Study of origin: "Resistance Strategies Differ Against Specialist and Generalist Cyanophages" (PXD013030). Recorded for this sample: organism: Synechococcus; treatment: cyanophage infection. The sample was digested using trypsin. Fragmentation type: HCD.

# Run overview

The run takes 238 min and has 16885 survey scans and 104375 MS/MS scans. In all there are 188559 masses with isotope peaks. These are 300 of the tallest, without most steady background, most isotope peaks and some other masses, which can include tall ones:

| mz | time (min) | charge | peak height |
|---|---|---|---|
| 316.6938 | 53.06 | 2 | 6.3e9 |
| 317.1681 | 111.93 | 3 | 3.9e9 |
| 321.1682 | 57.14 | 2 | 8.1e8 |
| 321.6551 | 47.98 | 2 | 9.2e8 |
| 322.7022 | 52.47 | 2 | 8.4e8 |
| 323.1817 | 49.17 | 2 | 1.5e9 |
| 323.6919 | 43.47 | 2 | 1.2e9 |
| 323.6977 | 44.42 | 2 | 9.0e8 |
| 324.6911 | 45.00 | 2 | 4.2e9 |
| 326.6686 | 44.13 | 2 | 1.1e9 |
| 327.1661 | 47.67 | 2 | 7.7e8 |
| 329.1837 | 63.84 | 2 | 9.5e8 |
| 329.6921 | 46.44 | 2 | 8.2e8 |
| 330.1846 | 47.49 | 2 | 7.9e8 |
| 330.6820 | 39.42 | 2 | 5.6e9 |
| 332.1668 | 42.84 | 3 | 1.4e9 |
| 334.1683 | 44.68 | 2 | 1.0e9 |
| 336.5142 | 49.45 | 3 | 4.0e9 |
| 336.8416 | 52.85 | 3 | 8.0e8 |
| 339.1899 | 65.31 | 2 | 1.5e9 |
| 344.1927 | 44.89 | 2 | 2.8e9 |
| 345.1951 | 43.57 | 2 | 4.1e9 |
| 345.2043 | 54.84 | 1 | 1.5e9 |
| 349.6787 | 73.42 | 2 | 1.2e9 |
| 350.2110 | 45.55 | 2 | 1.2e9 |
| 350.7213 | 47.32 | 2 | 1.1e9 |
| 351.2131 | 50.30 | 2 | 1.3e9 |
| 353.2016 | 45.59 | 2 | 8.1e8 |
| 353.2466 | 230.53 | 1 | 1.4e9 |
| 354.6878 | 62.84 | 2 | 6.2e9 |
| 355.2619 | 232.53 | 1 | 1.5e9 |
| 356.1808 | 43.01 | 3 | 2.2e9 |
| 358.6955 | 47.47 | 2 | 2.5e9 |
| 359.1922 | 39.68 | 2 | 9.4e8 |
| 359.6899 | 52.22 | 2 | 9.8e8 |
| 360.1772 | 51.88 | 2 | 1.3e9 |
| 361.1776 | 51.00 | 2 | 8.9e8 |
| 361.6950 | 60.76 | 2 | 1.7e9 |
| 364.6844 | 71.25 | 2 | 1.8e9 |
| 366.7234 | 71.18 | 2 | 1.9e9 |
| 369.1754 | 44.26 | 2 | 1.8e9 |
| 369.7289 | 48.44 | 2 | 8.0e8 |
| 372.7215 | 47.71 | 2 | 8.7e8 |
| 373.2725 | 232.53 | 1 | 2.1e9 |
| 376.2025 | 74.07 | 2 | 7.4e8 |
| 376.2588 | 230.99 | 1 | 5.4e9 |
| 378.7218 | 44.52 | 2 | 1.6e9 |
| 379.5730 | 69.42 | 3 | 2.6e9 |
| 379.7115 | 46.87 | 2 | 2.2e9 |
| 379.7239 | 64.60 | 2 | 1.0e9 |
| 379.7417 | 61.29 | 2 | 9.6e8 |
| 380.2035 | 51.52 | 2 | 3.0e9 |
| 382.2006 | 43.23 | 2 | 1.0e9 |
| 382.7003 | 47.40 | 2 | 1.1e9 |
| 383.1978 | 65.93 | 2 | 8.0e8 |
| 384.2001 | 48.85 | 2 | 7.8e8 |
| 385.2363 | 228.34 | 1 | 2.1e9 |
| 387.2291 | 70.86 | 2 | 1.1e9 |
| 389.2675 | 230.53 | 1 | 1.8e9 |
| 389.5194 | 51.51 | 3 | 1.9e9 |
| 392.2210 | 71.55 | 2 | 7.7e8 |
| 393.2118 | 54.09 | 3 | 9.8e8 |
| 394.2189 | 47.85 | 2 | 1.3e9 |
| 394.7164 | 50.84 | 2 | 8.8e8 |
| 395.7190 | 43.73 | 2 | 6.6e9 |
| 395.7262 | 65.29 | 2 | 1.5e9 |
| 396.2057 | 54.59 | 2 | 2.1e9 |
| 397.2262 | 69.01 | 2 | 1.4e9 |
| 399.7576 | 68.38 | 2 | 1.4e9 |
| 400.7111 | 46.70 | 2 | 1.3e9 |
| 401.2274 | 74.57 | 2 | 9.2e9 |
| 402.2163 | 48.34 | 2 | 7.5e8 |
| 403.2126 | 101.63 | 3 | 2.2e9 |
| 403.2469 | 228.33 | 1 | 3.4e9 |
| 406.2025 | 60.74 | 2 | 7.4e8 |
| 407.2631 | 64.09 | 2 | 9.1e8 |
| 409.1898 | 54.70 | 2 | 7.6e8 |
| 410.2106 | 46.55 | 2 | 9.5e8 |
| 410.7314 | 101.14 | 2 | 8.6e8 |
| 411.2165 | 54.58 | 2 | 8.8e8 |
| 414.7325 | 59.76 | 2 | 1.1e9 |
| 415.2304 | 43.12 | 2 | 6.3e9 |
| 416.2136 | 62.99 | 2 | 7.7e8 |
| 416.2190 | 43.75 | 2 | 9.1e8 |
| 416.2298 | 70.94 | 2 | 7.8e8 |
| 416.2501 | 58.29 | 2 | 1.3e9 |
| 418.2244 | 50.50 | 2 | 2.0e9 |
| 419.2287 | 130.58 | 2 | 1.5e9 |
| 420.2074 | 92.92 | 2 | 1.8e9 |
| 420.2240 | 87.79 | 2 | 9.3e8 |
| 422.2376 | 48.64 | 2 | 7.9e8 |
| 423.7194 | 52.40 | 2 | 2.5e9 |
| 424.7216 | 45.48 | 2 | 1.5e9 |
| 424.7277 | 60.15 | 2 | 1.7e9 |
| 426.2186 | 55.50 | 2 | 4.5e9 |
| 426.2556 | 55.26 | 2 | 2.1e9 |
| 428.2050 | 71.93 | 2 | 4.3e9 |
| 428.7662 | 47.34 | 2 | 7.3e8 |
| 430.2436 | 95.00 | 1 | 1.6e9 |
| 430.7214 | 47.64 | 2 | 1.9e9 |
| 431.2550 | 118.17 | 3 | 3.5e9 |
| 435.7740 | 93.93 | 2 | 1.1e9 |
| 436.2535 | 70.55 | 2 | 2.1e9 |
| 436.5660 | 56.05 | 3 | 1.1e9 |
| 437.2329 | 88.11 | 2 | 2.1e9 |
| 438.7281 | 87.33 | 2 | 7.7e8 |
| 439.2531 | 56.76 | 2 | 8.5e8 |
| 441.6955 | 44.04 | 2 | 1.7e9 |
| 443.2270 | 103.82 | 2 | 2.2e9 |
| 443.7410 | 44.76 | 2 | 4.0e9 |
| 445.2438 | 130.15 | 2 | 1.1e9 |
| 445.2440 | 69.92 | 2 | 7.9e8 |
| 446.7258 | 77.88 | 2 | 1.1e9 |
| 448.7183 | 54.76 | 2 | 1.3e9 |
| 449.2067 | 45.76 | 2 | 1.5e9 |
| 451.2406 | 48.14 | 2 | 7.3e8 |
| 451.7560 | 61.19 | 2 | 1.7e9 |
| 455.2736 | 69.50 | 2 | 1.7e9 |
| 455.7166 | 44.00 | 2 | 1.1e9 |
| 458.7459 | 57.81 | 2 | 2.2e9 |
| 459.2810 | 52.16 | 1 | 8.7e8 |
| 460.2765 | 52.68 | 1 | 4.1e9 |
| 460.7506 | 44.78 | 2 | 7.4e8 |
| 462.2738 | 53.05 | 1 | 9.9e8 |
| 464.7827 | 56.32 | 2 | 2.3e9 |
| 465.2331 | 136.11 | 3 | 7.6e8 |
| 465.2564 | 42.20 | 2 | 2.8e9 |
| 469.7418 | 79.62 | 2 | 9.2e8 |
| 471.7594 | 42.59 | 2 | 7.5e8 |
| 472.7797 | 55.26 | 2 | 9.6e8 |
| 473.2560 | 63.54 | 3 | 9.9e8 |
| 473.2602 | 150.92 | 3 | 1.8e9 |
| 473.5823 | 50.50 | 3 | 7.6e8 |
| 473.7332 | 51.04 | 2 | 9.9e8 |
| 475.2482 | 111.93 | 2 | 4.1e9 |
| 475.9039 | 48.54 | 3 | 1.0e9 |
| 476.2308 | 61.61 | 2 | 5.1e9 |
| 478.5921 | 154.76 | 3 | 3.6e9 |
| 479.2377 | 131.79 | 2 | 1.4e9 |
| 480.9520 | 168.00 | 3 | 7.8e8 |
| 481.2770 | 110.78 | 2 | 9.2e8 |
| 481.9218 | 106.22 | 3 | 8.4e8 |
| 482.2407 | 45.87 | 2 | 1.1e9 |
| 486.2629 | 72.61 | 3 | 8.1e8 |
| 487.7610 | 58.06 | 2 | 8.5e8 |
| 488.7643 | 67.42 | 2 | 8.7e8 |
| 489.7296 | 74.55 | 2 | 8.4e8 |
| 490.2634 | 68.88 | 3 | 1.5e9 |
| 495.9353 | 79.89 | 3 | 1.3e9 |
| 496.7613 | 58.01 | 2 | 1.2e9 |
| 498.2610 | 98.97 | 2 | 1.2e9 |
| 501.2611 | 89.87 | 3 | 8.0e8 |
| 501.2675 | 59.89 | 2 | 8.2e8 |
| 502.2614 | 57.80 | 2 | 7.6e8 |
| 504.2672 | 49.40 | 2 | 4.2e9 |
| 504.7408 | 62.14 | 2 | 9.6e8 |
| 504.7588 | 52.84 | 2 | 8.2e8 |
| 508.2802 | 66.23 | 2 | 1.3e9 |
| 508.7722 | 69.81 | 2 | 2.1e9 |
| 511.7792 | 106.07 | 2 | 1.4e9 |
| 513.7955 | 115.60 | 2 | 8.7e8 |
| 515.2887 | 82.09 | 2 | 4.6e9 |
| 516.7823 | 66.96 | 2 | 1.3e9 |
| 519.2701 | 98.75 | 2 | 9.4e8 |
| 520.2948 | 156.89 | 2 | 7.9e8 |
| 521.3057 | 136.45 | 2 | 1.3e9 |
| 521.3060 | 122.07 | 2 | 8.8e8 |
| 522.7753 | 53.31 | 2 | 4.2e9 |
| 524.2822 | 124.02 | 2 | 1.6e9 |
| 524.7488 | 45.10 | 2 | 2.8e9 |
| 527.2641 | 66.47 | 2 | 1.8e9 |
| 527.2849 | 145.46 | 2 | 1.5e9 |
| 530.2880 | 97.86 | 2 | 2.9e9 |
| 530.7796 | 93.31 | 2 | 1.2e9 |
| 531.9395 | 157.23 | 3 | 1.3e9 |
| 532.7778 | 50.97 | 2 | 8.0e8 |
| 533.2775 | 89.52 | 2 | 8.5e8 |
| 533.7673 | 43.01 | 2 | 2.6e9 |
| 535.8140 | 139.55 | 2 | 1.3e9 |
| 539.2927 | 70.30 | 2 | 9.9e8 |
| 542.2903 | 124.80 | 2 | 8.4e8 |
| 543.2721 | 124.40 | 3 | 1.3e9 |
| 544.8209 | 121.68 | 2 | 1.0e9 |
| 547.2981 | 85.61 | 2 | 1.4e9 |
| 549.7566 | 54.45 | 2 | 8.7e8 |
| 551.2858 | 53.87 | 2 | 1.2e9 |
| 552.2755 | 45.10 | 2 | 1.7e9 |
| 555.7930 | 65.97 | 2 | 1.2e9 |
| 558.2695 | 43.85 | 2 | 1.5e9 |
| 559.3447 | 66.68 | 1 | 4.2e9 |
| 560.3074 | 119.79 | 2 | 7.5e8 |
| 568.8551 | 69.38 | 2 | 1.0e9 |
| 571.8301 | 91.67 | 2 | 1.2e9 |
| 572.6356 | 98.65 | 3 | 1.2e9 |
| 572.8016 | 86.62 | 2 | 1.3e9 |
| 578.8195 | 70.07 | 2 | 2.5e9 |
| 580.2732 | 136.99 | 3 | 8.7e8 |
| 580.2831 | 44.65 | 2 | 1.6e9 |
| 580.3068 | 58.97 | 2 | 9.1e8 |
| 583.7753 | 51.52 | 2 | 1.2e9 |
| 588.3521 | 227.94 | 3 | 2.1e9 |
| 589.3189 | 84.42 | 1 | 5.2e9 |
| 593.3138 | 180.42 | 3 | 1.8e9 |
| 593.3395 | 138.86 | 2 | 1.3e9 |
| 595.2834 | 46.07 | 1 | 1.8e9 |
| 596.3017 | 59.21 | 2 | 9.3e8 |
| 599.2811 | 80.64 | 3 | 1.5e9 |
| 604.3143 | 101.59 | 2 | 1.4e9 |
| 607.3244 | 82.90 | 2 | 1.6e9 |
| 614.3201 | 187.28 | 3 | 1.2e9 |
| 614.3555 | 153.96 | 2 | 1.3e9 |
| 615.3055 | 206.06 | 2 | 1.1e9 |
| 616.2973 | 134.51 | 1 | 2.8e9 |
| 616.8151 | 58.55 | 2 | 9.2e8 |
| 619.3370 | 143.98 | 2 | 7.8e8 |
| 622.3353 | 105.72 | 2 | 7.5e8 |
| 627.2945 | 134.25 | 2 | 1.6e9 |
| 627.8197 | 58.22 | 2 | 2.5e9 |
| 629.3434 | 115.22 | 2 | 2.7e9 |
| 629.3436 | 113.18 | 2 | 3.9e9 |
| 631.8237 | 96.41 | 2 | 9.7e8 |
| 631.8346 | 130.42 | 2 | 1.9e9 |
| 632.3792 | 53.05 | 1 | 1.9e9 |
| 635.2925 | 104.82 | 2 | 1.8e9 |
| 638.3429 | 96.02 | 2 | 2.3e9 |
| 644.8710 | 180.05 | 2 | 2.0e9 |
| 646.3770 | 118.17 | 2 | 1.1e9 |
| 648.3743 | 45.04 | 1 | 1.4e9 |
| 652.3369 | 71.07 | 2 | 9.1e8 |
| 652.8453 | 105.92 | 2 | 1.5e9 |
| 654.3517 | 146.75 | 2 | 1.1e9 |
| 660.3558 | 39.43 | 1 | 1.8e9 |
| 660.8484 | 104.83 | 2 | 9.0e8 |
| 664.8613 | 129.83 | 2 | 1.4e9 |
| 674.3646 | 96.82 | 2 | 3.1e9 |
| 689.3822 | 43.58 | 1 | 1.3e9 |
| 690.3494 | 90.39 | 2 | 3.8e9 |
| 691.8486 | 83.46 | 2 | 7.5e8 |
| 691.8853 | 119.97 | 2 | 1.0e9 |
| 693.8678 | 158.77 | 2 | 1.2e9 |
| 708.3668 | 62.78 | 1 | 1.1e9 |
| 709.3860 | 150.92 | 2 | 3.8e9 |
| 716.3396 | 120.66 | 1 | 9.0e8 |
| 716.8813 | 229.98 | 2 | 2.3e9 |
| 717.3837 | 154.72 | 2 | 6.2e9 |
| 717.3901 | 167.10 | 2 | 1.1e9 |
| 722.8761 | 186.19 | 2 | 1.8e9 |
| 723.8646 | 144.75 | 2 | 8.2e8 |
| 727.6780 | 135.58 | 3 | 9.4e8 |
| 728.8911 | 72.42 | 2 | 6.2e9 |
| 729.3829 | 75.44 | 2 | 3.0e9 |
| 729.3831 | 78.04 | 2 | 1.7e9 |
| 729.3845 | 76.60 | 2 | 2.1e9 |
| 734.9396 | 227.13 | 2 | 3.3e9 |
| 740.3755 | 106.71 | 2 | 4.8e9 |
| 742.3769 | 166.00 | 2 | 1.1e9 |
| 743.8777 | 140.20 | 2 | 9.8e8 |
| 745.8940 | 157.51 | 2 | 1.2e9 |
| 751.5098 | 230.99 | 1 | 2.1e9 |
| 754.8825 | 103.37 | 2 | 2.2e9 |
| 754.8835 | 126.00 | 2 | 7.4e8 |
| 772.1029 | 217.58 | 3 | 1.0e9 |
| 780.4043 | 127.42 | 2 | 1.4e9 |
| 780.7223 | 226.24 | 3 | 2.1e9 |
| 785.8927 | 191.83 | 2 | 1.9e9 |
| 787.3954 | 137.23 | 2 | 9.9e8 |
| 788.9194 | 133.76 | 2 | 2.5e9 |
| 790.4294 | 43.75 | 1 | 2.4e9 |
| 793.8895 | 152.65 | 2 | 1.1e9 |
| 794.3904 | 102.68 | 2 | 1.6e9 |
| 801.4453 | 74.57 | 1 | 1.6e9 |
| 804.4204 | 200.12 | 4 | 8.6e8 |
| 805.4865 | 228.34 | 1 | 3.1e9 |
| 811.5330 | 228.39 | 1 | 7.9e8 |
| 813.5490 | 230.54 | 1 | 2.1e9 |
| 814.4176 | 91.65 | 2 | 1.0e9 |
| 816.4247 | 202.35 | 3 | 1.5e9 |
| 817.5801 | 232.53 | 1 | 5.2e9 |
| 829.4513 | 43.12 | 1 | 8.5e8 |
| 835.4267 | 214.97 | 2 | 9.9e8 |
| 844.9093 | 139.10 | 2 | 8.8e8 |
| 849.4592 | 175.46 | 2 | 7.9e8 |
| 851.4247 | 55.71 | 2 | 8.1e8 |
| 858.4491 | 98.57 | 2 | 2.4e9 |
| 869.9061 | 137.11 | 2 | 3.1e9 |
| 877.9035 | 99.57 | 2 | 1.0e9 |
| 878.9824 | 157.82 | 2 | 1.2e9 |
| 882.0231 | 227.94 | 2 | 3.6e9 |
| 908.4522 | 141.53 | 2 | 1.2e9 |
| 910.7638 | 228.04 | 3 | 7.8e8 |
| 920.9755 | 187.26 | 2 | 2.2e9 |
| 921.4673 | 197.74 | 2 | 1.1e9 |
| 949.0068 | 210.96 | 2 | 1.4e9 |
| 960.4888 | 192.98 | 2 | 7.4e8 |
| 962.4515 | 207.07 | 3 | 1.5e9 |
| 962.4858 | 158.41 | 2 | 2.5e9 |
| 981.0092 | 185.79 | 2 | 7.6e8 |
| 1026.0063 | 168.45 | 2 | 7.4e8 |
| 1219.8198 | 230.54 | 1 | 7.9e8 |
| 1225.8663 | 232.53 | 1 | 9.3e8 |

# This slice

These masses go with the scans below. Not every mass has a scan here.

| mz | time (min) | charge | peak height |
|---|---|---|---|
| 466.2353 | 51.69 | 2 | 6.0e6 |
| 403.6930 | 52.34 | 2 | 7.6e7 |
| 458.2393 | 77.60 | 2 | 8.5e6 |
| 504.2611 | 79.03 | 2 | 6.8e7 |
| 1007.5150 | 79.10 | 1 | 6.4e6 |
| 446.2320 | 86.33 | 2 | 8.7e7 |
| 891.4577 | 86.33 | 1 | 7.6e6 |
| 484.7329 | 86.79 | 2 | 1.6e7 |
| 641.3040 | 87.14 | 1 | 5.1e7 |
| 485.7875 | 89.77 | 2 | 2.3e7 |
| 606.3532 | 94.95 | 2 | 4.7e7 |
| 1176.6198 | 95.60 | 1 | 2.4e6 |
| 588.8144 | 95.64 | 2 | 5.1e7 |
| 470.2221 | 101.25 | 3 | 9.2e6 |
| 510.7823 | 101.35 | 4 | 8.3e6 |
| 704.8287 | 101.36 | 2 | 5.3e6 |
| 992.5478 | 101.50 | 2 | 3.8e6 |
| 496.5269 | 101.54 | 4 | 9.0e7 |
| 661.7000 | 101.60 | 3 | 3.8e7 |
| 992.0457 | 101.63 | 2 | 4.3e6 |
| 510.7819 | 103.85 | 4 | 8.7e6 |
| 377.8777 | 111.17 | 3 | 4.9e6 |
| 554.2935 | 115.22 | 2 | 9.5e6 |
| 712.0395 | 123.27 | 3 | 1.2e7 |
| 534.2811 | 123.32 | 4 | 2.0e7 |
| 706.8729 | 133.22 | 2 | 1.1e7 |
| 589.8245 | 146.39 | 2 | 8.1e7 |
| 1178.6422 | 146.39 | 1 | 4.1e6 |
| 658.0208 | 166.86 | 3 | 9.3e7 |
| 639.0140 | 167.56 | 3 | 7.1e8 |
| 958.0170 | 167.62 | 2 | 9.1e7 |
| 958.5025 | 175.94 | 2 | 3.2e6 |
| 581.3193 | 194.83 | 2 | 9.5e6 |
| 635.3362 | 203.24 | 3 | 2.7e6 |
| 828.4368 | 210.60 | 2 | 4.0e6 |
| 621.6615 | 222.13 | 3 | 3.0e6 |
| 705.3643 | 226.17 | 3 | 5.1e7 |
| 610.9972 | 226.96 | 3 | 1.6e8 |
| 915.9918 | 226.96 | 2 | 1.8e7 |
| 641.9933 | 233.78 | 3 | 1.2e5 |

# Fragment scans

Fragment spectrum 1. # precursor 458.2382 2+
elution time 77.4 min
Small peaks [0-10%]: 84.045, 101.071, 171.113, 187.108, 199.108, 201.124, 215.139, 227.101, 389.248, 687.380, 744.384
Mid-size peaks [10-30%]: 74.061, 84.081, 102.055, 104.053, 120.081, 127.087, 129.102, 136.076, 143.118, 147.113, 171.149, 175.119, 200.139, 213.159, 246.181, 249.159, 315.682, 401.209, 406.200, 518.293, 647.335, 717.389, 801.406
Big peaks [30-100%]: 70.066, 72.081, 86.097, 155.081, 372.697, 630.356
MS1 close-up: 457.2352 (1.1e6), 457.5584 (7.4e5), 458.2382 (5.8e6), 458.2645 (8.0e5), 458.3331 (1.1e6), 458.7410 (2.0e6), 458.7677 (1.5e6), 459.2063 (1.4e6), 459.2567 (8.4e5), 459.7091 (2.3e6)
Best candidate: GPMPALSSR (confidence 90%)
Labelled peaks:
- y1, 175.119
- y6, 630.356
- y6^2, 315.682
- b2, 155.081
- y7-NH3, 744.384
- a2, 127.087
- int(LS), 201.124
- immonium P, 70.066
- immonium L/I, 86.097
- immonium M, 104.053

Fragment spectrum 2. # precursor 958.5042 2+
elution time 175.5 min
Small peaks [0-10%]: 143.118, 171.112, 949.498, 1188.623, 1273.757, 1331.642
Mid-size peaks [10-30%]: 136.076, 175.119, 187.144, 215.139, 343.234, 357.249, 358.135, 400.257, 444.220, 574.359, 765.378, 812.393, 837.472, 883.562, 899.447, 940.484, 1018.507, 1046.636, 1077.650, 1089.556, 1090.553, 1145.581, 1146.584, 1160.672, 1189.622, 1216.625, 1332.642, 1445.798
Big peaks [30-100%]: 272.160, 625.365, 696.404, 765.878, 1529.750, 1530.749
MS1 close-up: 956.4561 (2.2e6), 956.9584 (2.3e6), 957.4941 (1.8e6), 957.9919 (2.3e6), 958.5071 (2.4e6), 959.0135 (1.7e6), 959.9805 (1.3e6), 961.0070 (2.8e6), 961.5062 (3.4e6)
Best candidate: N[Deamidated]QGGLGDINYPLVADLKK (confidence 55%); else NQ[Deamidated]GGLGDINYPLVADLKK (confidence 25%); else something unlisted (confidence 20%)
Labelled peaks (first sequence):
- y5, 574.359
- y8, 883.562
- y9, 1046.636
- y10, 1160.672
- y11, 1273.757
- y13, 1445.798
- b4, 358.135
- precursor-H2O^2, 949.498
- immonium Y, 136.076

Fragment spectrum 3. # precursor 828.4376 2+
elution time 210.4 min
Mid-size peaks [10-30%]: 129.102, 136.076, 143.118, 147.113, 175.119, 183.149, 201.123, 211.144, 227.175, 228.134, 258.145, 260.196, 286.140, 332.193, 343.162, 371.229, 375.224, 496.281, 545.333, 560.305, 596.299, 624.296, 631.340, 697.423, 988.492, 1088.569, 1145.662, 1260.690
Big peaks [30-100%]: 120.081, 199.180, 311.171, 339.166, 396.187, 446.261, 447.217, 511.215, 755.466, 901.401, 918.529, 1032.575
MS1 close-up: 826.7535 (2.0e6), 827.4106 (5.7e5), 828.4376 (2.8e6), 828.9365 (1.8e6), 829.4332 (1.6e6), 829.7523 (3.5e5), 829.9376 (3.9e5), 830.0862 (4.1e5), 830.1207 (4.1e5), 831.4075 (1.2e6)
Best candidate: not identified

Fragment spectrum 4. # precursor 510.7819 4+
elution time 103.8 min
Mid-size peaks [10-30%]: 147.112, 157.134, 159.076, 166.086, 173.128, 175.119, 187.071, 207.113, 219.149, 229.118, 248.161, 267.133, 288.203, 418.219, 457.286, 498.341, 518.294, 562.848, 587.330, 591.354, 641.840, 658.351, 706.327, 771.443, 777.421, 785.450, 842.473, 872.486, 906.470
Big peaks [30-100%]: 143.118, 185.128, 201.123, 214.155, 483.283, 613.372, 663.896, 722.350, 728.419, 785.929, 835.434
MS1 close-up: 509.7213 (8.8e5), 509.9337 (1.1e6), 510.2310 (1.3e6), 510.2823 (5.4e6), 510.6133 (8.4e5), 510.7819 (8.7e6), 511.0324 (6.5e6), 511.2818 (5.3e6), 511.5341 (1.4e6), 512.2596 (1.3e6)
Best candidate: LAD[Carbamidomethyl]LDETTTRPVTLGKPR (confidence 30%); else [Carbamidomethyl]-LADLDETTTRPVTLGKPR (confidence 10%); else something unlisted (confidence 60%)
Labelled peaks (first sequence):
- y1, 175.119
- y4, 457.286
- y10^2, 562.848
- y11^2, 613.372
- y12^2, 663.896
- y13^2, 728.419
- y14^2, 785.929
- y15^2, 842.473
- b2, 185.128
- y14-NH3^2, 777.421
- a2, 157.134

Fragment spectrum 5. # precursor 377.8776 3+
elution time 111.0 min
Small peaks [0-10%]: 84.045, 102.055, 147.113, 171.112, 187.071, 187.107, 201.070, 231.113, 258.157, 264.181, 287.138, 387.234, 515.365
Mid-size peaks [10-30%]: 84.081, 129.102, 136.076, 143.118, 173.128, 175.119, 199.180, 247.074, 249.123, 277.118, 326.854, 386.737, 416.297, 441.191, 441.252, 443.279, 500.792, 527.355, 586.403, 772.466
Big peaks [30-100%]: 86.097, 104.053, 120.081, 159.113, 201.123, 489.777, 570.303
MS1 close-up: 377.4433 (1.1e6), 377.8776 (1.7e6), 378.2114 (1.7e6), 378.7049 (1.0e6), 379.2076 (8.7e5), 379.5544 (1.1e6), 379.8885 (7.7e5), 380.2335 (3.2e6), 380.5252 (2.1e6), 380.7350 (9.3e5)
Best candidate: MDIGEAVLKR (confidence 99%)
Labelled peaks:
- y1, 175.119
- y3, 416.297
- y4, 515.365
- y5, 586.403
- y7, 772.466
- y7^2, 386.737
- y8^2, 443.279
- y9^2, 500.792
- b2, 247.074
- immonium E-H2O, 84.045
- immonium K-NH3, 84.081
- immonium L/I, 86.097
- immonium E, 102.055
- immonium M, 104.053

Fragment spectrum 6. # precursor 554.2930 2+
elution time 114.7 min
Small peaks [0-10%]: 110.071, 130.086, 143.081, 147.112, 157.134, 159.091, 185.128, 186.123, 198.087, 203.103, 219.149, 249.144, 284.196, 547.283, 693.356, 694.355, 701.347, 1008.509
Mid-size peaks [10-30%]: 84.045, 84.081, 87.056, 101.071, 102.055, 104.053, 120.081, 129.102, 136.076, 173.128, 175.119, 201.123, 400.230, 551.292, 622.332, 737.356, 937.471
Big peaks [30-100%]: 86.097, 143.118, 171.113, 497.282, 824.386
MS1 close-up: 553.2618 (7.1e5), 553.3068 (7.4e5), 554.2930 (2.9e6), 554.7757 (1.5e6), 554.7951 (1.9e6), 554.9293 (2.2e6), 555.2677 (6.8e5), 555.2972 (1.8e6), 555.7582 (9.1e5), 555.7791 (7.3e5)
Best candidate: VALSDAFQTR (confidence 99%)
Labelled peaks:
- y1, 175.119
- y4, 551.292
- y5, 622.332
- y6, 737.356
- y7, 824.386
- y8, 937.471
- y9, 1008.509
- b2, 171.113
- b3, 284.196
- a2, 143.118
- int(AL-CO), 157.134
- int(LS-CO), 173.128
- int(AL), 185.128
- int(LS), 201.123
- immonium Q-NH3, 84.045
- immonium L/I, 86.097
- immonium Q, 101.071
- immonium F, 120.081

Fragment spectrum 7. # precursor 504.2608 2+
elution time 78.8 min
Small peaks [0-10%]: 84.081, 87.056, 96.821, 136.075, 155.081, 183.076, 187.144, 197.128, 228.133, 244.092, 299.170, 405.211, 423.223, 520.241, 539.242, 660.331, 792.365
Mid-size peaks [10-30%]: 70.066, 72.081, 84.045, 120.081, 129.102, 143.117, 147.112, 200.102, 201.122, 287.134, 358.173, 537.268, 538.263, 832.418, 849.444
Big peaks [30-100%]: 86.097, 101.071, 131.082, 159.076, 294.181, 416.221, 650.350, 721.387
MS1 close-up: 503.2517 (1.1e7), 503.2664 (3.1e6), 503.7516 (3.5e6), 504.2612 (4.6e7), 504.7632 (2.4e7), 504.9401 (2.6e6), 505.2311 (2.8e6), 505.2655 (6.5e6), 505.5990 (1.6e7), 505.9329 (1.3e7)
Best candidate: SAQALNEFK (confidence 99%)
Labelled peaks:
- y1, 147.112
- y2, 294.181
- y3, 423.223
- y4, 537.268
- y5, 650.350
- y6, 721.387
- y7, 849.444
- b2, 159.076
- b3, 287.134
- b4, 358.173
- y1-H2O, 129.102
- y3-H2O, 405.211
- y4-NH3, 520.241
- y7-NH3, 832.418
- y7-H2O^2, 416.221
- a2, 131.082
- int(AQ), 200.102
- int(LN), 228.133
- int(NE), 244.092
- int(ALN), 299.170
- immonium E-H2O, 84.045
- immonium K-NH3, 84.081
- immonium L/I, 86.097
- immonium N, 87.056
- immonium Q, 101.071
- immonium F, 120.081

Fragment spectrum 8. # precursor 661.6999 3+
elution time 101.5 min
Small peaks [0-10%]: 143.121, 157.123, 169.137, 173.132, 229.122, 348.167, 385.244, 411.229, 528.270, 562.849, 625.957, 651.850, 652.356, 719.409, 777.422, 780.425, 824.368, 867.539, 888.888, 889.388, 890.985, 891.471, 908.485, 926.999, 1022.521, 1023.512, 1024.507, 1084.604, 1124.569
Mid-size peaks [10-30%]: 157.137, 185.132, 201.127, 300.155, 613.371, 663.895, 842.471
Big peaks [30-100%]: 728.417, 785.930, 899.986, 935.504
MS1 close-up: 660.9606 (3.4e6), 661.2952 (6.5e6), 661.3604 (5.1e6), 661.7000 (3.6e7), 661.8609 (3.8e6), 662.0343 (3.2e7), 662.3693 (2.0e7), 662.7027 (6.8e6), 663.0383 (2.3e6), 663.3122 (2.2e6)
Best candidate: LADLDETTTRPVTLGKPR (confidence 99%)
Labelled peaks:
- y8, 867.539
- y10^2, 562.849
- y11^2, 613.371
- y12^2, 663.895
- y13^2, 728.417
- y14^2, 785.930
- y15^2, 842.471
- y16^2, 899.986
- y17^2, 935.504
- b3, 300.155
- b5, 528.270
- y13-H2O^2, 719.409
- y14-NH3^2, 777.422
- y16-H2O^2, 890.985
- y16-NH3^2, 891.471
- y17-NH3^2, 926.999

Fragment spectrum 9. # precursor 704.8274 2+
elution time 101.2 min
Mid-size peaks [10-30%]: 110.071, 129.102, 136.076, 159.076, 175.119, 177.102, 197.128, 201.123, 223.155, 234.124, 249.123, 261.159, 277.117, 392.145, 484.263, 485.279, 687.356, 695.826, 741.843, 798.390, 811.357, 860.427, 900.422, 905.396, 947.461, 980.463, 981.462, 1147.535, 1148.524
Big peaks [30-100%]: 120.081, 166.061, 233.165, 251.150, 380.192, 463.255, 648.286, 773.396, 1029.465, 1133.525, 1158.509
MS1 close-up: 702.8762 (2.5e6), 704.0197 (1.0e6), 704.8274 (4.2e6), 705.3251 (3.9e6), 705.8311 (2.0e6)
Best candidate: IHEESSVSSMFR (confidence 90%)
Labelled peaks:
- y1, 175.119
- y8, 900.422
- y9, 1029.465
- y10, 1158.509
- y11^2, 648.286
- b2, 251.150
- b3, 380.192
- a2, 223.155
- precursor-H2O^2, 695.826
- immonium H, 110.071
- immonium F, 120.081
Likely co-fragmented peptide: FEDASSPLMEQR, 2+, precursor 705.32. Ions: b2 277.117, b3 392.145, y6 773.396, y7 860.427, y8 947.461, y10 1133.525

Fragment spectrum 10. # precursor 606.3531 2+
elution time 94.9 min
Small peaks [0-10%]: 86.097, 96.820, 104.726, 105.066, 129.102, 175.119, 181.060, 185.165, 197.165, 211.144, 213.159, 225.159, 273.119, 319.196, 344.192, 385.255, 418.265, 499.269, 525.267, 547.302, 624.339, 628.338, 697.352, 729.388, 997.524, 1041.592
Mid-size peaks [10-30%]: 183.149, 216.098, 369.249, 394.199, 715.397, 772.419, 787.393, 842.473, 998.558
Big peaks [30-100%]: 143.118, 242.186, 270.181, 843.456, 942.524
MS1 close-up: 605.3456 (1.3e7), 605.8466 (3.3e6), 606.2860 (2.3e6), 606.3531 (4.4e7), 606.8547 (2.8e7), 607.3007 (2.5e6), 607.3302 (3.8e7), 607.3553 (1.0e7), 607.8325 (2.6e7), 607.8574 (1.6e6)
Best candidate: [Carbamidomethyl]-LVVAGPAEVTAK (confidence 85%); else something unlisted (confidence 15%)
Labelled peaks:
- y3, 319.196
- y4, 418.265
- y5, 547.302
- y7, 715.397
- y8, 772.419
- y9, 843.456
- y10, 942.524
- y11, 1041.592
- b2, 270.181
- b3, 369.249
- y1-H2O, 129.102
- a1, 143.118
- a2, 242.186
- immonium L/I, 86.097

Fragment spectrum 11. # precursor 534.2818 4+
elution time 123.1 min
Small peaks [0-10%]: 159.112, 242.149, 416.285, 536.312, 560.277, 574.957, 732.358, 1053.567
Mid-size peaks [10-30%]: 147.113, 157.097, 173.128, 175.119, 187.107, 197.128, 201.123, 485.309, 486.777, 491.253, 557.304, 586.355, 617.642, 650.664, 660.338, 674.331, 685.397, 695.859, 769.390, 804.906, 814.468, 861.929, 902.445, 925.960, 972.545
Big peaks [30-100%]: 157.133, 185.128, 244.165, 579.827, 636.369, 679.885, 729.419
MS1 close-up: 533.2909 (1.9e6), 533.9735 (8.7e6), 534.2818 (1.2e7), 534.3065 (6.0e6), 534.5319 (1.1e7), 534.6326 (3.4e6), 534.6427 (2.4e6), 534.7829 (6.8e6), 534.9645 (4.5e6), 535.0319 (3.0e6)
Best candidate: AIVGANAFAHESGIHQDGVLK (confidence 99%)
Labelled peaks:
- y1, 147.113
- y4, 416.285
- y10, 1053.567
- y12^2, 660.338
- y13^2, 695.859
- y14^2, 769.390
- y15^2, 804.906
- y16^2, 861.929
- y16^3, 574.957
- y18^2, 925.960
- y18^3, 617.642
- y19^3, 650.664
- b2, 185.128
- a2, 157.133
Likely co-fragmented peptide: AAVSLSVSTVKPLGDR, 3+, precursor 533.97. Ions: y1 175.119, b3 242.149, y5 557.304, y6 685.397, y9 972.545

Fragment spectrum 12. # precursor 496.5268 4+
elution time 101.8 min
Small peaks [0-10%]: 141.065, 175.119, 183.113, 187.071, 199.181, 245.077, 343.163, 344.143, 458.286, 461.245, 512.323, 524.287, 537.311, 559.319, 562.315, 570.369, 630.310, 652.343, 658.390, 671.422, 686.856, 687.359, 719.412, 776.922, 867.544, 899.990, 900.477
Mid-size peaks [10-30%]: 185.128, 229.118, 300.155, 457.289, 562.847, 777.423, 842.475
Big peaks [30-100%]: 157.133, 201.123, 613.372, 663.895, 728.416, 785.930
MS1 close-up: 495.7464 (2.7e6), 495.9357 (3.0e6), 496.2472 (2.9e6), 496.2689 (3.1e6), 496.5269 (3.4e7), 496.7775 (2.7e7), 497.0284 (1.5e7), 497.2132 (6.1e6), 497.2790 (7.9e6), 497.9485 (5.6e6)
Same neutral mass as scan 8, in a different charge state and at about the same time. Recurring here: scan 8's y8, y10^2, y11^2, y12^2, y13^2, y14^2, y15^2 and y16^2.
Best candidate: LADLDETTTRPVTLGKPR (confidence 99%)
Labelled peaks:
- y1, 175.119
- y4, 457.289
- y5, 570.369
- y6, 671.422
- y8, 867.544
- y9^2, 512.323
- y10^2, 562.847
- y11^2, 613.372
- y12^2, 663.895
- y13^2, 728.416
- y14^2, 785.930
- y14^3, 524.287
- y15^2, 842.475
- y16^2, 899.990
- b2, 185.128
- b3, 300.155
- y13-H2O^2, 719.412
- y14-H2O^2, 776.922
- y14-NH3^2, 777.423
- a2, 157.133
- int(VT-H2O), 183.113
- int(AD), 187.071
- int(VT), 201.123
- int(DL), 229.118
- int(DE), 245.077
- int(DLD), 344.143

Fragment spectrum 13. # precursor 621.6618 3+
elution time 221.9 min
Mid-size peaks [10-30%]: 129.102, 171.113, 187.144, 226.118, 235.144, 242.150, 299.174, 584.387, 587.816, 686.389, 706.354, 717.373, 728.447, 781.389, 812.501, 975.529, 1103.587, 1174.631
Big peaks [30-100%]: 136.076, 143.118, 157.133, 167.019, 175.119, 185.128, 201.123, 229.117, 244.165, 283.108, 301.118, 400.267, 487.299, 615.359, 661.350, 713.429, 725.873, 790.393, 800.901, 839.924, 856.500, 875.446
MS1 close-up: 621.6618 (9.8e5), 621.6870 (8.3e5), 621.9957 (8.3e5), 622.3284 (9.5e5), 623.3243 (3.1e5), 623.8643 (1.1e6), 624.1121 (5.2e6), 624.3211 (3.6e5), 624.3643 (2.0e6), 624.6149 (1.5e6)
Best candidate: LAVEEFAQM[Dioxidation]VEALRPK (confidence 90%)
Labelled peaks:
- y2, 244.165
- y3, 400.267
- y5, 584.387
- y6, 713.429
- y7, 812.501
- y8, 975.529
- y9, 1103.587
- y10, 1174.631
- y10^2, 587.816
- y11^2, 661.350
- y12^2, 725.873
- y13^2, 790.393
- y14^2, 839.924
- y15^2, 875.446
- b2, 185.128
- y1-H2O, 129.102
- y13-H2O^2, 781.389
- a2, 157.133
- int(AV-CO), 143.118
- int(AV), 171.113
- int(VE-CO), 201.123
- int(VE), 229.117

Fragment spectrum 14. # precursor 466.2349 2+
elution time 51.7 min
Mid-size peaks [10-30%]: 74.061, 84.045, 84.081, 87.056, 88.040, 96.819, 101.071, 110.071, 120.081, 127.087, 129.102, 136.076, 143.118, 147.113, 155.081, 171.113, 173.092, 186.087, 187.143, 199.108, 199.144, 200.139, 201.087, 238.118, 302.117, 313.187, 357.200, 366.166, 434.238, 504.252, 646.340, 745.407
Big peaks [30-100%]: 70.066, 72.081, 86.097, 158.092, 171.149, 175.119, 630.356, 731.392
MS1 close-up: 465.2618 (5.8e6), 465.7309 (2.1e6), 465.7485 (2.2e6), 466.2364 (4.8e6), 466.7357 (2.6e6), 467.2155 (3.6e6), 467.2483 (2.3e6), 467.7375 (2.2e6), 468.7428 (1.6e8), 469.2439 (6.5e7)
Against scan 1, the neutral mass is about 15.99 Da heavier. The peaks in common include scan 1's b2, y1 and y6.
Best candidate: GPM[Oxidation]PALSSR (confidence 75%); else something unlisted (confidence 25%)
Labelled peaks:
- y1, 175.119
- y6, 630.356
- b2, 155.081
- b3, 302.117
- y1-NH3, 158.092
- b3-CH4SO, 238.118
- a2, 127.087
- precursor-CH4SO^2, 434.238
- immonium P, 70.066
- immonium L/I, 86.097

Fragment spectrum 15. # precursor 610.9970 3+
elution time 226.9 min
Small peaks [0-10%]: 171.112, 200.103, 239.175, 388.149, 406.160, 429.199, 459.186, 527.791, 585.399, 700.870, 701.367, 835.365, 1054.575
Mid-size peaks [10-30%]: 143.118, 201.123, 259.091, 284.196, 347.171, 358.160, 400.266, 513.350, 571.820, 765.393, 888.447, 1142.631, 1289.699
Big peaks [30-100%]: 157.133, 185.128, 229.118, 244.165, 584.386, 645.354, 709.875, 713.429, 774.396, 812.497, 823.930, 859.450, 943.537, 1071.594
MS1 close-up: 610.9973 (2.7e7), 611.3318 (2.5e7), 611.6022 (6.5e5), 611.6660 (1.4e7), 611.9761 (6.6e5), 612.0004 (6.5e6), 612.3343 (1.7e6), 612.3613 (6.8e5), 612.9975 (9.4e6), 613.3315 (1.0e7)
Relative to scan 13, this peptide measures about 31.99 Da lighter. Recurring here: scan 13's b2, y2, y3, y5, y6 and y7. Shifted by that mass, divided by the ion's charge: that scan's y8 to 943.537, y9 to 1071.594, y10 to 1142.631, y10^2 to 571.820, y11^2 to 645.354.
Best candidate: LAVEEFAQMVEALRPK (confidence 99%)
Labelled peaks:
- y2, 244.165
- y3, 400.266
- y4, 513.350
- y5, 584.386
- y6, 713.429
- y7, 812.497
- y8, 943.537
- y9, 1071.594
- y10, 1142.631
- y10^2, 571.820
- y11, 1289.699
- y11^2, 645.354
- y12^2, 709.875
- y13^2, 774.396
- y14^2, 823.930
- y15^2, 859.450
- b2, 185.128
- b3, 284.196
- b8, 888.447
- y9-NH3, 1054.575
- y9-NH3^2, 527.791
- y12-H2O^2, 700.870
- y12-NH3^2, 701.367
- y13-H2O^2, 765.393
- a2, 157.133
- int(AV-CO), 143.118
- int(AV), 171.112
- int(AQ), 200.103
- int(VE-CO), 201.123
- int(VE), 229.118
- int(EE), 259.091
- int(FAQ), 347.171
- int(VEE), 358.160
- int(EEF-H2O), 388.149
- int(EEF), 406.160
- int(AVEE), 429.199

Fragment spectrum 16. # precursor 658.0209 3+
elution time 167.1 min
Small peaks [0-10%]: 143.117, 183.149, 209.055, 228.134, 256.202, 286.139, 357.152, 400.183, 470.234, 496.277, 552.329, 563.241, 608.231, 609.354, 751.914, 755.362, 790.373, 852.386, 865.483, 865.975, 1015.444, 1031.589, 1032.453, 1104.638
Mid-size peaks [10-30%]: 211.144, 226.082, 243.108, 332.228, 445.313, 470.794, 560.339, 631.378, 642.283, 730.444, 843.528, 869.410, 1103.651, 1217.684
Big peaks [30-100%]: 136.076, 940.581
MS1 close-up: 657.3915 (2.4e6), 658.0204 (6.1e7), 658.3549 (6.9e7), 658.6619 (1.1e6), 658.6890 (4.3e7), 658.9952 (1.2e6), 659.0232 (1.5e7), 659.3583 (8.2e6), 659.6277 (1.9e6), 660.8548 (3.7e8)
Best candidate: NQGGLGDINYPLVADLK[Carbamidomethyl]K (confidence 70%); else NQGGLGDINYPLVADLKK[Carbamidomethyl] (confidence 5%); else something unlisted (confidence 25%)
Labelled peaks (first sequence):
- y2, 332.228
- y3, 445.313
- y4, 560.339
- y5, 631.378
- y6, 730.444
- y7, 843.528
- y8, 940.581
- y8^2, 470.794
- y9, 1103.651
- y9^2, 552.329
- y10, 1217.684
- y13^2, 751.914
- y16^2, 865.483
- b2, 243.108
- b4, 357.152
- b5, 470.234
- b7, 642.283
- b8, 755.362
- b9, 869.410
- b2-NH3, 226.082
- b9-NH3, 852.386
- b10-NH3, 1015.444
- int(PL-CO), 183.149
- int(PL), 211.144
- int(IN), 228.134
- int(LGD), 286.139
- int(GDIN), 400.183
- int(PLVAD), 496.277
- immonium Y, 136.076

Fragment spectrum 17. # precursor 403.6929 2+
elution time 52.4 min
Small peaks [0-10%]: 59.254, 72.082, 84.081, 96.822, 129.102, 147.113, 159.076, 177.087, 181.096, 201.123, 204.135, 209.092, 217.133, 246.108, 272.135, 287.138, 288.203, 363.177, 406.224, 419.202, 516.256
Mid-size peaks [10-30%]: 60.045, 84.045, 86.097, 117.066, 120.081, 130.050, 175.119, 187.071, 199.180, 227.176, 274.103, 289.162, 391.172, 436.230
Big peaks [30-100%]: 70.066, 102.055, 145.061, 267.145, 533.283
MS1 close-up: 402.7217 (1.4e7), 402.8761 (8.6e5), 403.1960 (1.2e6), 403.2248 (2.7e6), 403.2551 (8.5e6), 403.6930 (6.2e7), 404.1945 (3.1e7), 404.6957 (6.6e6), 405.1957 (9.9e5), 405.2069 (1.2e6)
Best candidate: SGEPFNR (confidence 99%)
Labelled peaks:
- y1, 175.119
- y2, 289.162
- y3, 436.230
- y4, 533.283
- y4^2, 267.145
- b2, 145.061
- b3, 274.103
- y2-NH3, 272.135
- y3-NH3, 419.202
- y4-NH3, 516.256
- a1, 60.045
- a2, 117.066
- a3, 246.108
- int(GE-CO), 159.076
- int(GE), 187.071
- immonium P, 70.066
- immonium E-H2O, 84.045
- immonium E, 102.055
- immonium F, 120.081

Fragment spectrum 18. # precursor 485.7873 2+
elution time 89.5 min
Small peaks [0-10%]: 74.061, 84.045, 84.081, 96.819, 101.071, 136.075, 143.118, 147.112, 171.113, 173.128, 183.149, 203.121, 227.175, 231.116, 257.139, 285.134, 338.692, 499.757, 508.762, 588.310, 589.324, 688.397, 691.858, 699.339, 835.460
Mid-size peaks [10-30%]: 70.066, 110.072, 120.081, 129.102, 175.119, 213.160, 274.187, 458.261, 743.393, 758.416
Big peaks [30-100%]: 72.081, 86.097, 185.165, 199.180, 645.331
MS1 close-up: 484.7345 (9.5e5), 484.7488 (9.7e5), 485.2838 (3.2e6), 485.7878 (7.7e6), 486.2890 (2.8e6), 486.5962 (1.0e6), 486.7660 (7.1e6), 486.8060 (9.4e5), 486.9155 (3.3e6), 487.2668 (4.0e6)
Best candidate: VLIGGEINR (confidence 98%)
Labelled peaks:
- y1, 175.119
- y5, 588.310
- y6, 645.331
- y7, 758.416
- b2, 213.160
- a2, 185.165
- int(IG-CO), 143.118
- int(IG), 171.113
- int(LI-CO), 199.180
- int(LI), 227.175
- immonium V, 72.081
- immonium E-H2O, 84.045
- immonium L/I, 86.097

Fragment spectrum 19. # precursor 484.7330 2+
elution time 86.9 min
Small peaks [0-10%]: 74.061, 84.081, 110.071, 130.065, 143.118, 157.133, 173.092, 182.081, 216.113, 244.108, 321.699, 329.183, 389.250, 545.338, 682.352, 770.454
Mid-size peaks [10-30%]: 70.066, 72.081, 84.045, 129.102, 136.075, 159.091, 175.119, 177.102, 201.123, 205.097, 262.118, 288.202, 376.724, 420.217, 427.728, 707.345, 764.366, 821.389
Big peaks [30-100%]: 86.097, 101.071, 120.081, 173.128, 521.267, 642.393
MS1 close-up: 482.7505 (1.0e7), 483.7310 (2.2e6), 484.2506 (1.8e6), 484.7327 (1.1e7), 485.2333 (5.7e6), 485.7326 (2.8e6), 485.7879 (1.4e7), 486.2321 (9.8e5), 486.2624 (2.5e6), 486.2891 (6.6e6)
Best candidate: FGGWTSASR (confidence 99%)
Labelled peaks:
- y1, 175.119
- y4, 420.217
- y5, 521.267
- y6, 707.345
- y7, 764.366
- y8, 821.389
- b2, 205.097
- b3, 262.118
- b3-H2O, 244.108
- a2, 177.102
- immonium T, 74.061
- immonium F, 120.081
- immonium W, 159.091

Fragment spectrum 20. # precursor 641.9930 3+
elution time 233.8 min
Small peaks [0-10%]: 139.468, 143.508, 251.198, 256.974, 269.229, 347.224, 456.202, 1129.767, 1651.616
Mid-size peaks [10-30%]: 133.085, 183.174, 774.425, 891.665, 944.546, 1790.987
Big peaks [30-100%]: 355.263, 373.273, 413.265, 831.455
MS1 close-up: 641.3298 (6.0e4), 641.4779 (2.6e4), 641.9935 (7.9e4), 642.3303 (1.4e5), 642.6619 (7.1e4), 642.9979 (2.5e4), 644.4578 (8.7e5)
Best candidate: unassigned

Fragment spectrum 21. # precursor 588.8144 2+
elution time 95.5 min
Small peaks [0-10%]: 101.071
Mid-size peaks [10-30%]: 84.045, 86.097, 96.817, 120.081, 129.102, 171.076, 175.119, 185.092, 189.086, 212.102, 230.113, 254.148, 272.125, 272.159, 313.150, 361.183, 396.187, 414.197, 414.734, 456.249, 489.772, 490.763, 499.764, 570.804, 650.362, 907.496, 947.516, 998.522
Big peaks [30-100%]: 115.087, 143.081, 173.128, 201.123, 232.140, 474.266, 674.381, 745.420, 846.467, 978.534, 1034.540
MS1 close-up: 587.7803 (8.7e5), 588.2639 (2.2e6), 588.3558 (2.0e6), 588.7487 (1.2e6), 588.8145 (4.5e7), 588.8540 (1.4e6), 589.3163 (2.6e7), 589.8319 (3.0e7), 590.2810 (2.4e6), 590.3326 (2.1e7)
Best candidate: AASTTASLLEGR (confidence 99%)
Labelled peaks:
- y1, 175.119
- y2, 232.140
- y3, 361.183
- y4, 474.266
- y6, 674.381
- y7, 745.420
- y8, 846.467
- y9, 947.516
- y10, 1034.540
- b2, 143.081
- b3, 230.113
- y8-H2O^2, 414.734
- b3-H2O, 212.102
- b4-H2O, 313.150
- b5-H2O, 414.197
- a2, 115.087
- int(ST-H2O), 171.076
- int(SL-CO), 173.128
- int(ST), 189.086
- int(SL), 201.123
- int(ASL-H2O), 254.148
- int(ASL), 272.159
- immonium E-H2O, 84.045
- immonium L/I, 86.097

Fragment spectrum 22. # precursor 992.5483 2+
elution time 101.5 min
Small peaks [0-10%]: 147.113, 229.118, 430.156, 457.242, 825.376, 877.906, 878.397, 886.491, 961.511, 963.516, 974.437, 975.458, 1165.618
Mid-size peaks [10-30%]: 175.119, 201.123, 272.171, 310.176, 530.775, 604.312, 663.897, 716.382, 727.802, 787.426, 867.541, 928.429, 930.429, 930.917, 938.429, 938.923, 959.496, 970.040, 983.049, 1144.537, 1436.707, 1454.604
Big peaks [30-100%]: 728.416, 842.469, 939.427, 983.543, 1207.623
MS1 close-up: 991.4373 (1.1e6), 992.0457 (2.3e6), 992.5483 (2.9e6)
Best candidate: LADLDETTTRPVTLGKPR at M+1 (confidence 90%)
Labelled peaks:
- y1, 175.119
- y2, 272.171
- y8, 867.541
- y12^2, 663.897
- y13^2, 728.416
- y15^2, 842.469
- precursor-H2O^2, 983.049
- precursor-NH3^2, 983.543

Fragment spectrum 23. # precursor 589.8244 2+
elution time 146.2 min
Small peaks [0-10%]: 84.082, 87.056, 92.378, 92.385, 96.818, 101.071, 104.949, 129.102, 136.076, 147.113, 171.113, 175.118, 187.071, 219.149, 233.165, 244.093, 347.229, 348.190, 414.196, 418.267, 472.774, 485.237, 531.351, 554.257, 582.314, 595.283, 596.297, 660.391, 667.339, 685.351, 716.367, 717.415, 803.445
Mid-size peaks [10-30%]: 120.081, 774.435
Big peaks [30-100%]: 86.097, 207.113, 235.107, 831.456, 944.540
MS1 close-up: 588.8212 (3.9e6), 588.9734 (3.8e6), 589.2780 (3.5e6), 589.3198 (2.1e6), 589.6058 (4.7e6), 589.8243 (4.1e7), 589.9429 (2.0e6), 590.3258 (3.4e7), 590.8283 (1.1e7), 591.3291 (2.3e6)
Best candidate: SFIGGGELASLK (confidence 99%)
Labelled peaks:
- y1, 147.113
- y3, 347.229
- y4, 418.267
- y5, 531.351
- y6, 660.391
- y7, 717.415
- y8, 774.435
- y9, 831.456
- y10, 944.540
- y10^2, 472.774
- b2, 235.107
- b3, 348.190
- y1-H2O, 129.102
- a2, 207.113
- int(IG), 171.113
- int(GE), 187.071
- int(GGE), 244.093
- immonium K-NH3, 84.082
- immonium L/I, 86.097
- immonium F, 120.081

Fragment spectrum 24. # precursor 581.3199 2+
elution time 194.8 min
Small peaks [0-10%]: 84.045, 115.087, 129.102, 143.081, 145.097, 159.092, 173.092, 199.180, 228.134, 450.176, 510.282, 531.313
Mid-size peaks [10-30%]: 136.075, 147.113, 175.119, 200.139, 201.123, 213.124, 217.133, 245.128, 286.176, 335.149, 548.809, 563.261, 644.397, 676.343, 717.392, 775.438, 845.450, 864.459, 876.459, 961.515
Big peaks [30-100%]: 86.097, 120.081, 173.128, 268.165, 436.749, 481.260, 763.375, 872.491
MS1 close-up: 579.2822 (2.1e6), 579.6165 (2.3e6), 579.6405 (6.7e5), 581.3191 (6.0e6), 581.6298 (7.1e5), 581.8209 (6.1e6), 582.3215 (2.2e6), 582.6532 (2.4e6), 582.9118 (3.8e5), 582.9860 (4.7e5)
Best candidate: ATLLSLLDC[Carbamidomethyl]R (confidence 99%)
Labelled peaks:
- y1, 175.119
- y2, 335.149
- y3, 450.176
- y4, 563.261
- y5, 676.343
- y6, 763.375
- y7, 876.459
- b2, 173.092
- b3, 286.176
- b3-H2O, 268.165
- a2, 145.097
- int(LS-CO), 173.128
- int(LS), 201.123
- immonium L/I, 86.097

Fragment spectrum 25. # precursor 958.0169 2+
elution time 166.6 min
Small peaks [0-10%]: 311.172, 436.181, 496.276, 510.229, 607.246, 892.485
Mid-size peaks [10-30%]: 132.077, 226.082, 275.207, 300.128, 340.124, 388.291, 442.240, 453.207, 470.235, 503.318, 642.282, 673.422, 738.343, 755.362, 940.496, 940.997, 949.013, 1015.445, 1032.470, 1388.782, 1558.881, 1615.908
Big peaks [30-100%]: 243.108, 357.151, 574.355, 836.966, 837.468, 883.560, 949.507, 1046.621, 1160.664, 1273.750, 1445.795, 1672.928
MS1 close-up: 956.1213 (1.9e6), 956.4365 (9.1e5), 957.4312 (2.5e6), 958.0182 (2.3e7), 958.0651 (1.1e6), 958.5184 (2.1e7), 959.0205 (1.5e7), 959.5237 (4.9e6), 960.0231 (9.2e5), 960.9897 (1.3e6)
Best candidate: NQGGLGDINYPLVADLKK (confidence 99%)
Labelled peaks:
- y2, 275.207
- y3, 388.291
- y4, 503.318
- y5, 574.355
- y6, 673.422
- y8, 883.560
- y9, 1046.621
- y10, 1160.664
- y11, 1273.750
- y12, 1388.782
- y13, 1445.795
- y14, 1558.881
- y15, 1615.908
- y16, 1672.928
- y16^2, 836.966
- b2, 243.108
- b3, 300.128
- b4, 357.151
- b5, 470.235
- b7, 642.282
- b8, 755.362
- b10, 1032.470
- y17-NH3^2, 892.485
- b2-NH3, 226.082
- b4-NH3, 340.124
- b5-NH3, 453.207
- b6-NH3, 510.229
- b8-NH3, 738.343
- b10-NH3, 1015.445
- a5, 442.240
- precursor-H2O^2, 949.013
- precursor-NH3^2, 949.507
- int(PLVAD), 496.276
- y16^2 isotope, 837.468

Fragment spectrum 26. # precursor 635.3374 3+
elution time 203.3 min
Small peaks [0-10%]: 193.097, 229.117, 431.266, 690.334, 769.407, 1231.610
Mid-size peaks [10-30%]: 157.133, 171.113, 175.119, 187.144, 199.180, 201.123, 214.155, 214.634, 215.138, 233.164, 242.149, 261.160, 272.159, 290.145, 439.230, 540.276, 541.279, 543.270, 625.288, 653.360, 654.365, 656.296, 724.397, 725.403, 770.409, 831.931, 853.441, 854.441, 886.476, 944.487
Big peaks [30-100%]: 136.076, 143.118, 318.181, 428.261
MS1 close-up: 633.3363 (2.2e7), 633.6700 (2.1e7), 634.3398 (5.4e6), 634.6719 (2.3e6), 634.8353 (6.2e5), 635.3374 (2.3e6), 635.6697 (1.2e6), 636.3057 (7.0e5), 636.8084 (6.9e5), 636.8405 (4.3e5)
Best candidate: unassigned

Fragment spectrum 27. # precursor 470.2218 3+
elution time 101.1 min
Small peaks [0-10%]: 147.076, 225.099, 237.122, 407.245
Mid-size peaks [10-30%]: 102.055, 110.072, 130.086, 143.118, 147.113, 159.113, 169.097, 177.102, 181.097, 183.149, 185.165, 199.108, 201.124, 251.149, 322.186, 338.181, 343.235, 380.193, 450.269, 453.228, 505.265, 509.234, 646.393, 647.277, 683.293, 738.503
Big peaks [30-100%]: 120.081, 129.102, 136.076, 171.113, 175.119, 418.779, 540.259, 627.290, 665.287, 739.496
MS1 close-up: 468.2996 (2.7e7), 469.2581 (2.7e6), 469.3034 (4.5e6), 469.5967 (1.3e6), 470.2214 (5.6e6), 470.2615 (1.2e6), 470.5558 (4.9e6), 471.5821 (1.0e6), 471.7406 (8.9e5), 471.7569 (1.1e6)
Same neutral mass as scan 9, in a different charge state and at about the same time. Recurring here: scan 9's b2, b3 and y1.
Best candidate: IHEESSVSSMFR (confidence 99%)
Labelled peaks:
- y1, 175.119
- y2, 322.186
- y3, 453.228
- y4, 540.259
- y5, 627.290
- b2, 251.149
- b3, 380.193
- b4, 509.234
- b6, 683.293
- b6-H2O, 665.287
- immonium E, 102.055
- immonium H, 110.072
- immonium F, 120.081

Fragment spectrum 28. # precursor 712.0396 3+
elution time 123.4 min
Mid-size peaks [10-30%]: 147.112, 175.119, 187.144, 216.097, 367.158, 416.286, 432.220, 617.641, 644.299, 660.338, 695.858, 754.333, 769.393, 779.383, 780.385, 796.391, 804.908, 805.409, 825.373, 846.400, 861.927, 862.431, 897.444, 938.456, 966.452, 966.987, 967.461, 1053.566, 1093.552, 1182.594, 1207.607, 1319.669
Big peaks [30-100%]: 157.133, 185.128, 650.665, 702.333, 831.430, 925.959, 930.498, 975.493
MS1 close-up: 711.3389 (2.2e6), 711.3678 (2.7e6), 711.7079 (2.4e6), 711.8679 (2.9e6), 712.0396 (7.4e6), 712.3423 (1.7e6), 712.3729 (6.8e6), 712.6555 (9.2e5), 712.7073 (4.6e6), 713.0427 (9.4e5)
Same neutral mass as scan 11, at another charge and at about the same time. Shared peaks include that scan's y12^2, y13^2, y14^2, y15^2, y16^2, y18^2, y18^3 and y19^3.
Best candidate: AIVGANAFAHESGIHQDGVLK (confidence 99%)
Labelled peaks:
- y1, 147.112
- y4, 416.286
- y10, 1053.566
- y12, 1319.669
- y12^2, 660.338
- y13^2, 695.858
- y14^2, 769.393
- y15^2, 804.908
- y16^2, 861.927
- y17^2, 897.444
- y18^2, 925.959
- y18^3, 617.641
- y19^2, 975.493
- y19^3, 650.665
- b2, 185.128
- y15-NH3^2, 796.391
- y19-NH3^2, 966.987
- a2, 157.133
- y15^2 isotope, 805.409
- y16^2 isotope, 862.431

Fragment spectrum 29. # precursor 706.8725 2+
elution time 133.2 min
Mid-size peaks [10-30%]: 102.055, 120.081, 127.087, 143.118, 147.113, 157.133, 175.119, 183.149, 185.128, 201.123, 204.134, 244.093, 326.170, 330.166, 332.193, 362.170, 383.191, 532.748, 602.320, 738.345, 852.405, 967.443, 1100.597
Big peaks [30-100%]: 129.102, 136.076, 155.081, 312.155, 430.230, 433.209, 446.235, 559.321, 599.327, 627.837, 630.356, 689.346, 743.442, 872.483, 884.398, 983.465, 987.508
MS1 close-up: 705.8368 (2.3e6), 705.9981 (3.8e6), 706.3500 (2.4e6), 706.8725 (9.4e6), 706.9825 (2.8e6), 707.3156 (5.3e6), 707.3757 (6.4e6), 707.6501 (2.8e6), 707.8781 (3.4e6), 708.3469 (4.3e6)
Best candidate: GTGPLDELAINGQK (confidence 99%)
Labelled peaks:
- y1, 147.113
- y3, 332.193
- y4, 446.235
- y5, 559.321
- y6, 630.356
- y7, 743.442
- y8, 872.483
- y9, 987.508
- y10, 1100.597
- y11^2, 599.327
- y12^2, 627.837
- y1-H2O, 129.102
- int(PLD), 326.170
- int(GPLD), 383.191
- immonium E, 102.055

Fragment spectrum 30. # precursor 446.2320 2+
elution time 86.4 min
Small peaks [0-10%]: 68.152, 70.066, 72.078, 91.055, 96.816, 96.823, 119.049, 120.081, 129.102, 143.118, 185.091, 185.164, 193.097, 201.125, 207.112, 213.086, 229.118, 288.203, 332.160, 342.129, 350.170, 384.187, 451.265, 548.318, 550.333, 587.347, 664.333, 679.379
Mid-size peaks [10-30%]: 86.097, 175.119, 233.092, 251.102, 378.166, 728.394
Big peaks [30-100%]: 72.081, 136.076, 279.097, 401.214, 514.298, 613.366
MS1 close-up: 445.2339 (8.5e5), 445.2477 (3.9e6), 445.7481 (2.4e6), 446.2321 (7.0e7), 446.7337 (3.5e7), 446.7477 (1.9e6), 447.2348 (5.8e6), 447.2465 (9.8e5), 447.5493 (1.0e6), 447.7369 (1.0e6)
Best candidate: YDVLPER (confidence 99%)
Labelled peaks:
- y1, 175.119
- y3, 401.214
- y4, 514.298
- y5, 613.366
- y6, 728.394
- b2, 279.097
- b3, 378.166
- y3-NH3, 384.187
- a2, 251.102
- a3, 350.170
- immonium P, 70.066
- immonium V, 72.081
- immonium L/I, 86.097
- immonium Y, 136.076

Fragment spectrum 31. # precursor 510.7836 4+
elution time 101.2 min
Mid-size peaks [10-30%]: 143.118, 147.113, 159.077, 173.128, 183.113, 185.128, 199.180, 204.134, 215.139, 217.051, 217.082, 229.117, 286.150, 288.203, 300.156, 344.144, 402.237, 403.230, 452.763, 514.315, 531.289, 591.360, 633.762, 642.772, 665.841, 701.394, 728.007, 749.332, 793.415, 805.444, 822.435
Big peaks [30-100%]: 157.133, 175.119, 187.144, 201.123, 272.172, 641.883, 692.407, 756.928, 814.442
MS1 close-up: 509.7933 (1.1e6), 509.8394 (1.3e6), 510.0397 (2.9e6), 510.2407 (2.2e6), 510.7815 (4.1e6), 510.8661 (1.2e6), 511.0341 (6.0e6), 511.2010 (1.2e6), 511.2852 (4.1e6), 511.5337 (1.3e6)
Compared with scan 12, this peptide measures about 57.03 Da heavier. Recurring here: that scan's b2, b3 and y1. Shifted by that mass, divided by the ion's charge: scan 12's y4 to 514.315, y10^2 to 591.360, y11^2 to 641.883, y12^2 to 692.407, y13^2 to 756.928.
Best candidate: LADLDETTTRPVTLGK[Carbamidomethyl]PR (confidence 70%); else something unlisted (confidence 30%)
Labelled peaks:
- y1, 175.119
- y2, 272.172
- y4, 514.315
- y10^2, 591.360
- y11^2, 641.883
- y12^2, 692.407
- y13^2, 756.928
- y14^2, 814.442
- b2, 185.128
- b3, 300.156
- y14-H2O^2, 805.444
- a2, 157.133
- int(VT-CO), 173.128
- int(VT-H2O), 183.113
- int(TL-CO), 187.144
- int(VT), 201.123
- int(TL), 215.139
- int(DL), 229.117
- int(DLD), 344.144

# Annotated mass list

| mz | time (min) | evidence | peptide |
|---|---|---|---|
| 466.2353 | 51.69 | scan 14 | GPM[Oxidation]PALSSR (uncertain) |
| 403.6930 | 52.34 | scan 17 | SGEPFNR |
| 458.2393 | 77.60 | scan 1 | GPMPALSSR |
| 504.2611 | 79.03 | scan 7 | SAQALNEFK |
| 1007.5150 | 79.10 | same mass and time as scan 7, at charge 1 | SAQALNEFK |
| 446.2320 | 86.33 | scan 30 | YDVLPER |
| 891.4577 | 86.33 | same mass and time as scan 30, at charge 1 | YDVLPER |
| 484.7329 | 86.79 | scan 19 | FGGWTSASR |
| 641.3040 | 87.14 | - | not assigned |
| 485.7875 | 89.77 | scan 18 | VLIGGEINR |
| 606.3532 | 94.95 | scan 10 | [Carbamidomethyl]-LVVAGPAEVTAK |
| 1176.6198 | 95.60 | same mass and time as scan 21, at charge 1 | AASTTASLLEGR |
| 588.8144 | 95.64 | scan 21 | AASTTASLLEGR |
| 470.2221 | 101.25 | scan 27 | IHEESSVSSMFR |
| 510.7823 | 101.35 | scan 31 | LADLDETTTRPVTLGK[Carbamidomethyl]PR (uncertain) |
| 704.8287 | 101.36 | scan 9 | IHEESSVSSMFR |
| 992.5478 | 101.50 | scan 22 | LADLDETTTRPVTLGKPR at M+1 |
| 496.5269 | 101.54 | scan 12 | LADLDETTTRPVTLGKPR |
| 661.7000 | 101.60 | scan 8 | LADLDETTTRPVTLGKPR |
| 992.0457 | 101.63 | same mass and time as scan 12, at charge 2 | LADLDETTTRPVTLGKPR |
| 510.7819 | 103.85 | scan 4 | LAD[Carbamidomethyl]LDETTTRPVTLGKPR (only a guess) |
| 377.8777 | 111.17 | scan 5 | MDIGEAVLKR |
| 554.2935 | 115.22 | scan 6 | VALSDAFQTR |
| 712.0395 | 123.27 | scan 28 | AIVGANAFAHESGIHQDGVLK |
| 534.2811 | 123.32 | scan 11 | AIVGANAFAHESGIHQDGVLK |
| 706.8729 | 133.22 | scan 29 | GTGPLDELAINGQK |
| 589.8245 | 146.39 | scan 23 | SFIGGGELASLK |
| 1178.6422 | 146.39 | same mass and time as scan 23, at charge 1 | SFIGGGELASLK |
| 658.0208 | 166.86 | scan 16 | NQGGLGDINYPLVADLK[Carbamidomethyl]K (uncertain) |
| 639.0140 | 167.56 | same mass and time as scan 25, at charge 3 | NQGGLGDINYPLVADLKK |
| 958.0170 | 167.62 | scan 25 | NQGGLGDINYPLVADLKK |
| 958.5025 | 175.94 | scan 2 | N[Deamidated]QGGLGDINYPLVADLKK (site uncertain) |
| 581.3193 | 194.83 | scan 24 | ATLLSLLDC[Carbamidomethyl]R |
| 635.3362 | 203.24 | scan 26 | not assigned |
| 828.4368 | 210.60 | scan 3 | not assigned |
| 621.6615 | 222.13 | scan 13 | LAVEEFAQM[Dioxidation]VEALRPK |
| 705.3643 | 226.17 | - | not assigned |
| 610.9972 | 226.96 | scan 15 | LAVEEFAQMVEALRPK |
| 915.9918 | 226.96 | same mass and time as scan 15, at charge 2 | LAVEEFAQMVEALRPK |
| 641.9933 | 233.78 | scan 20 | not assigned |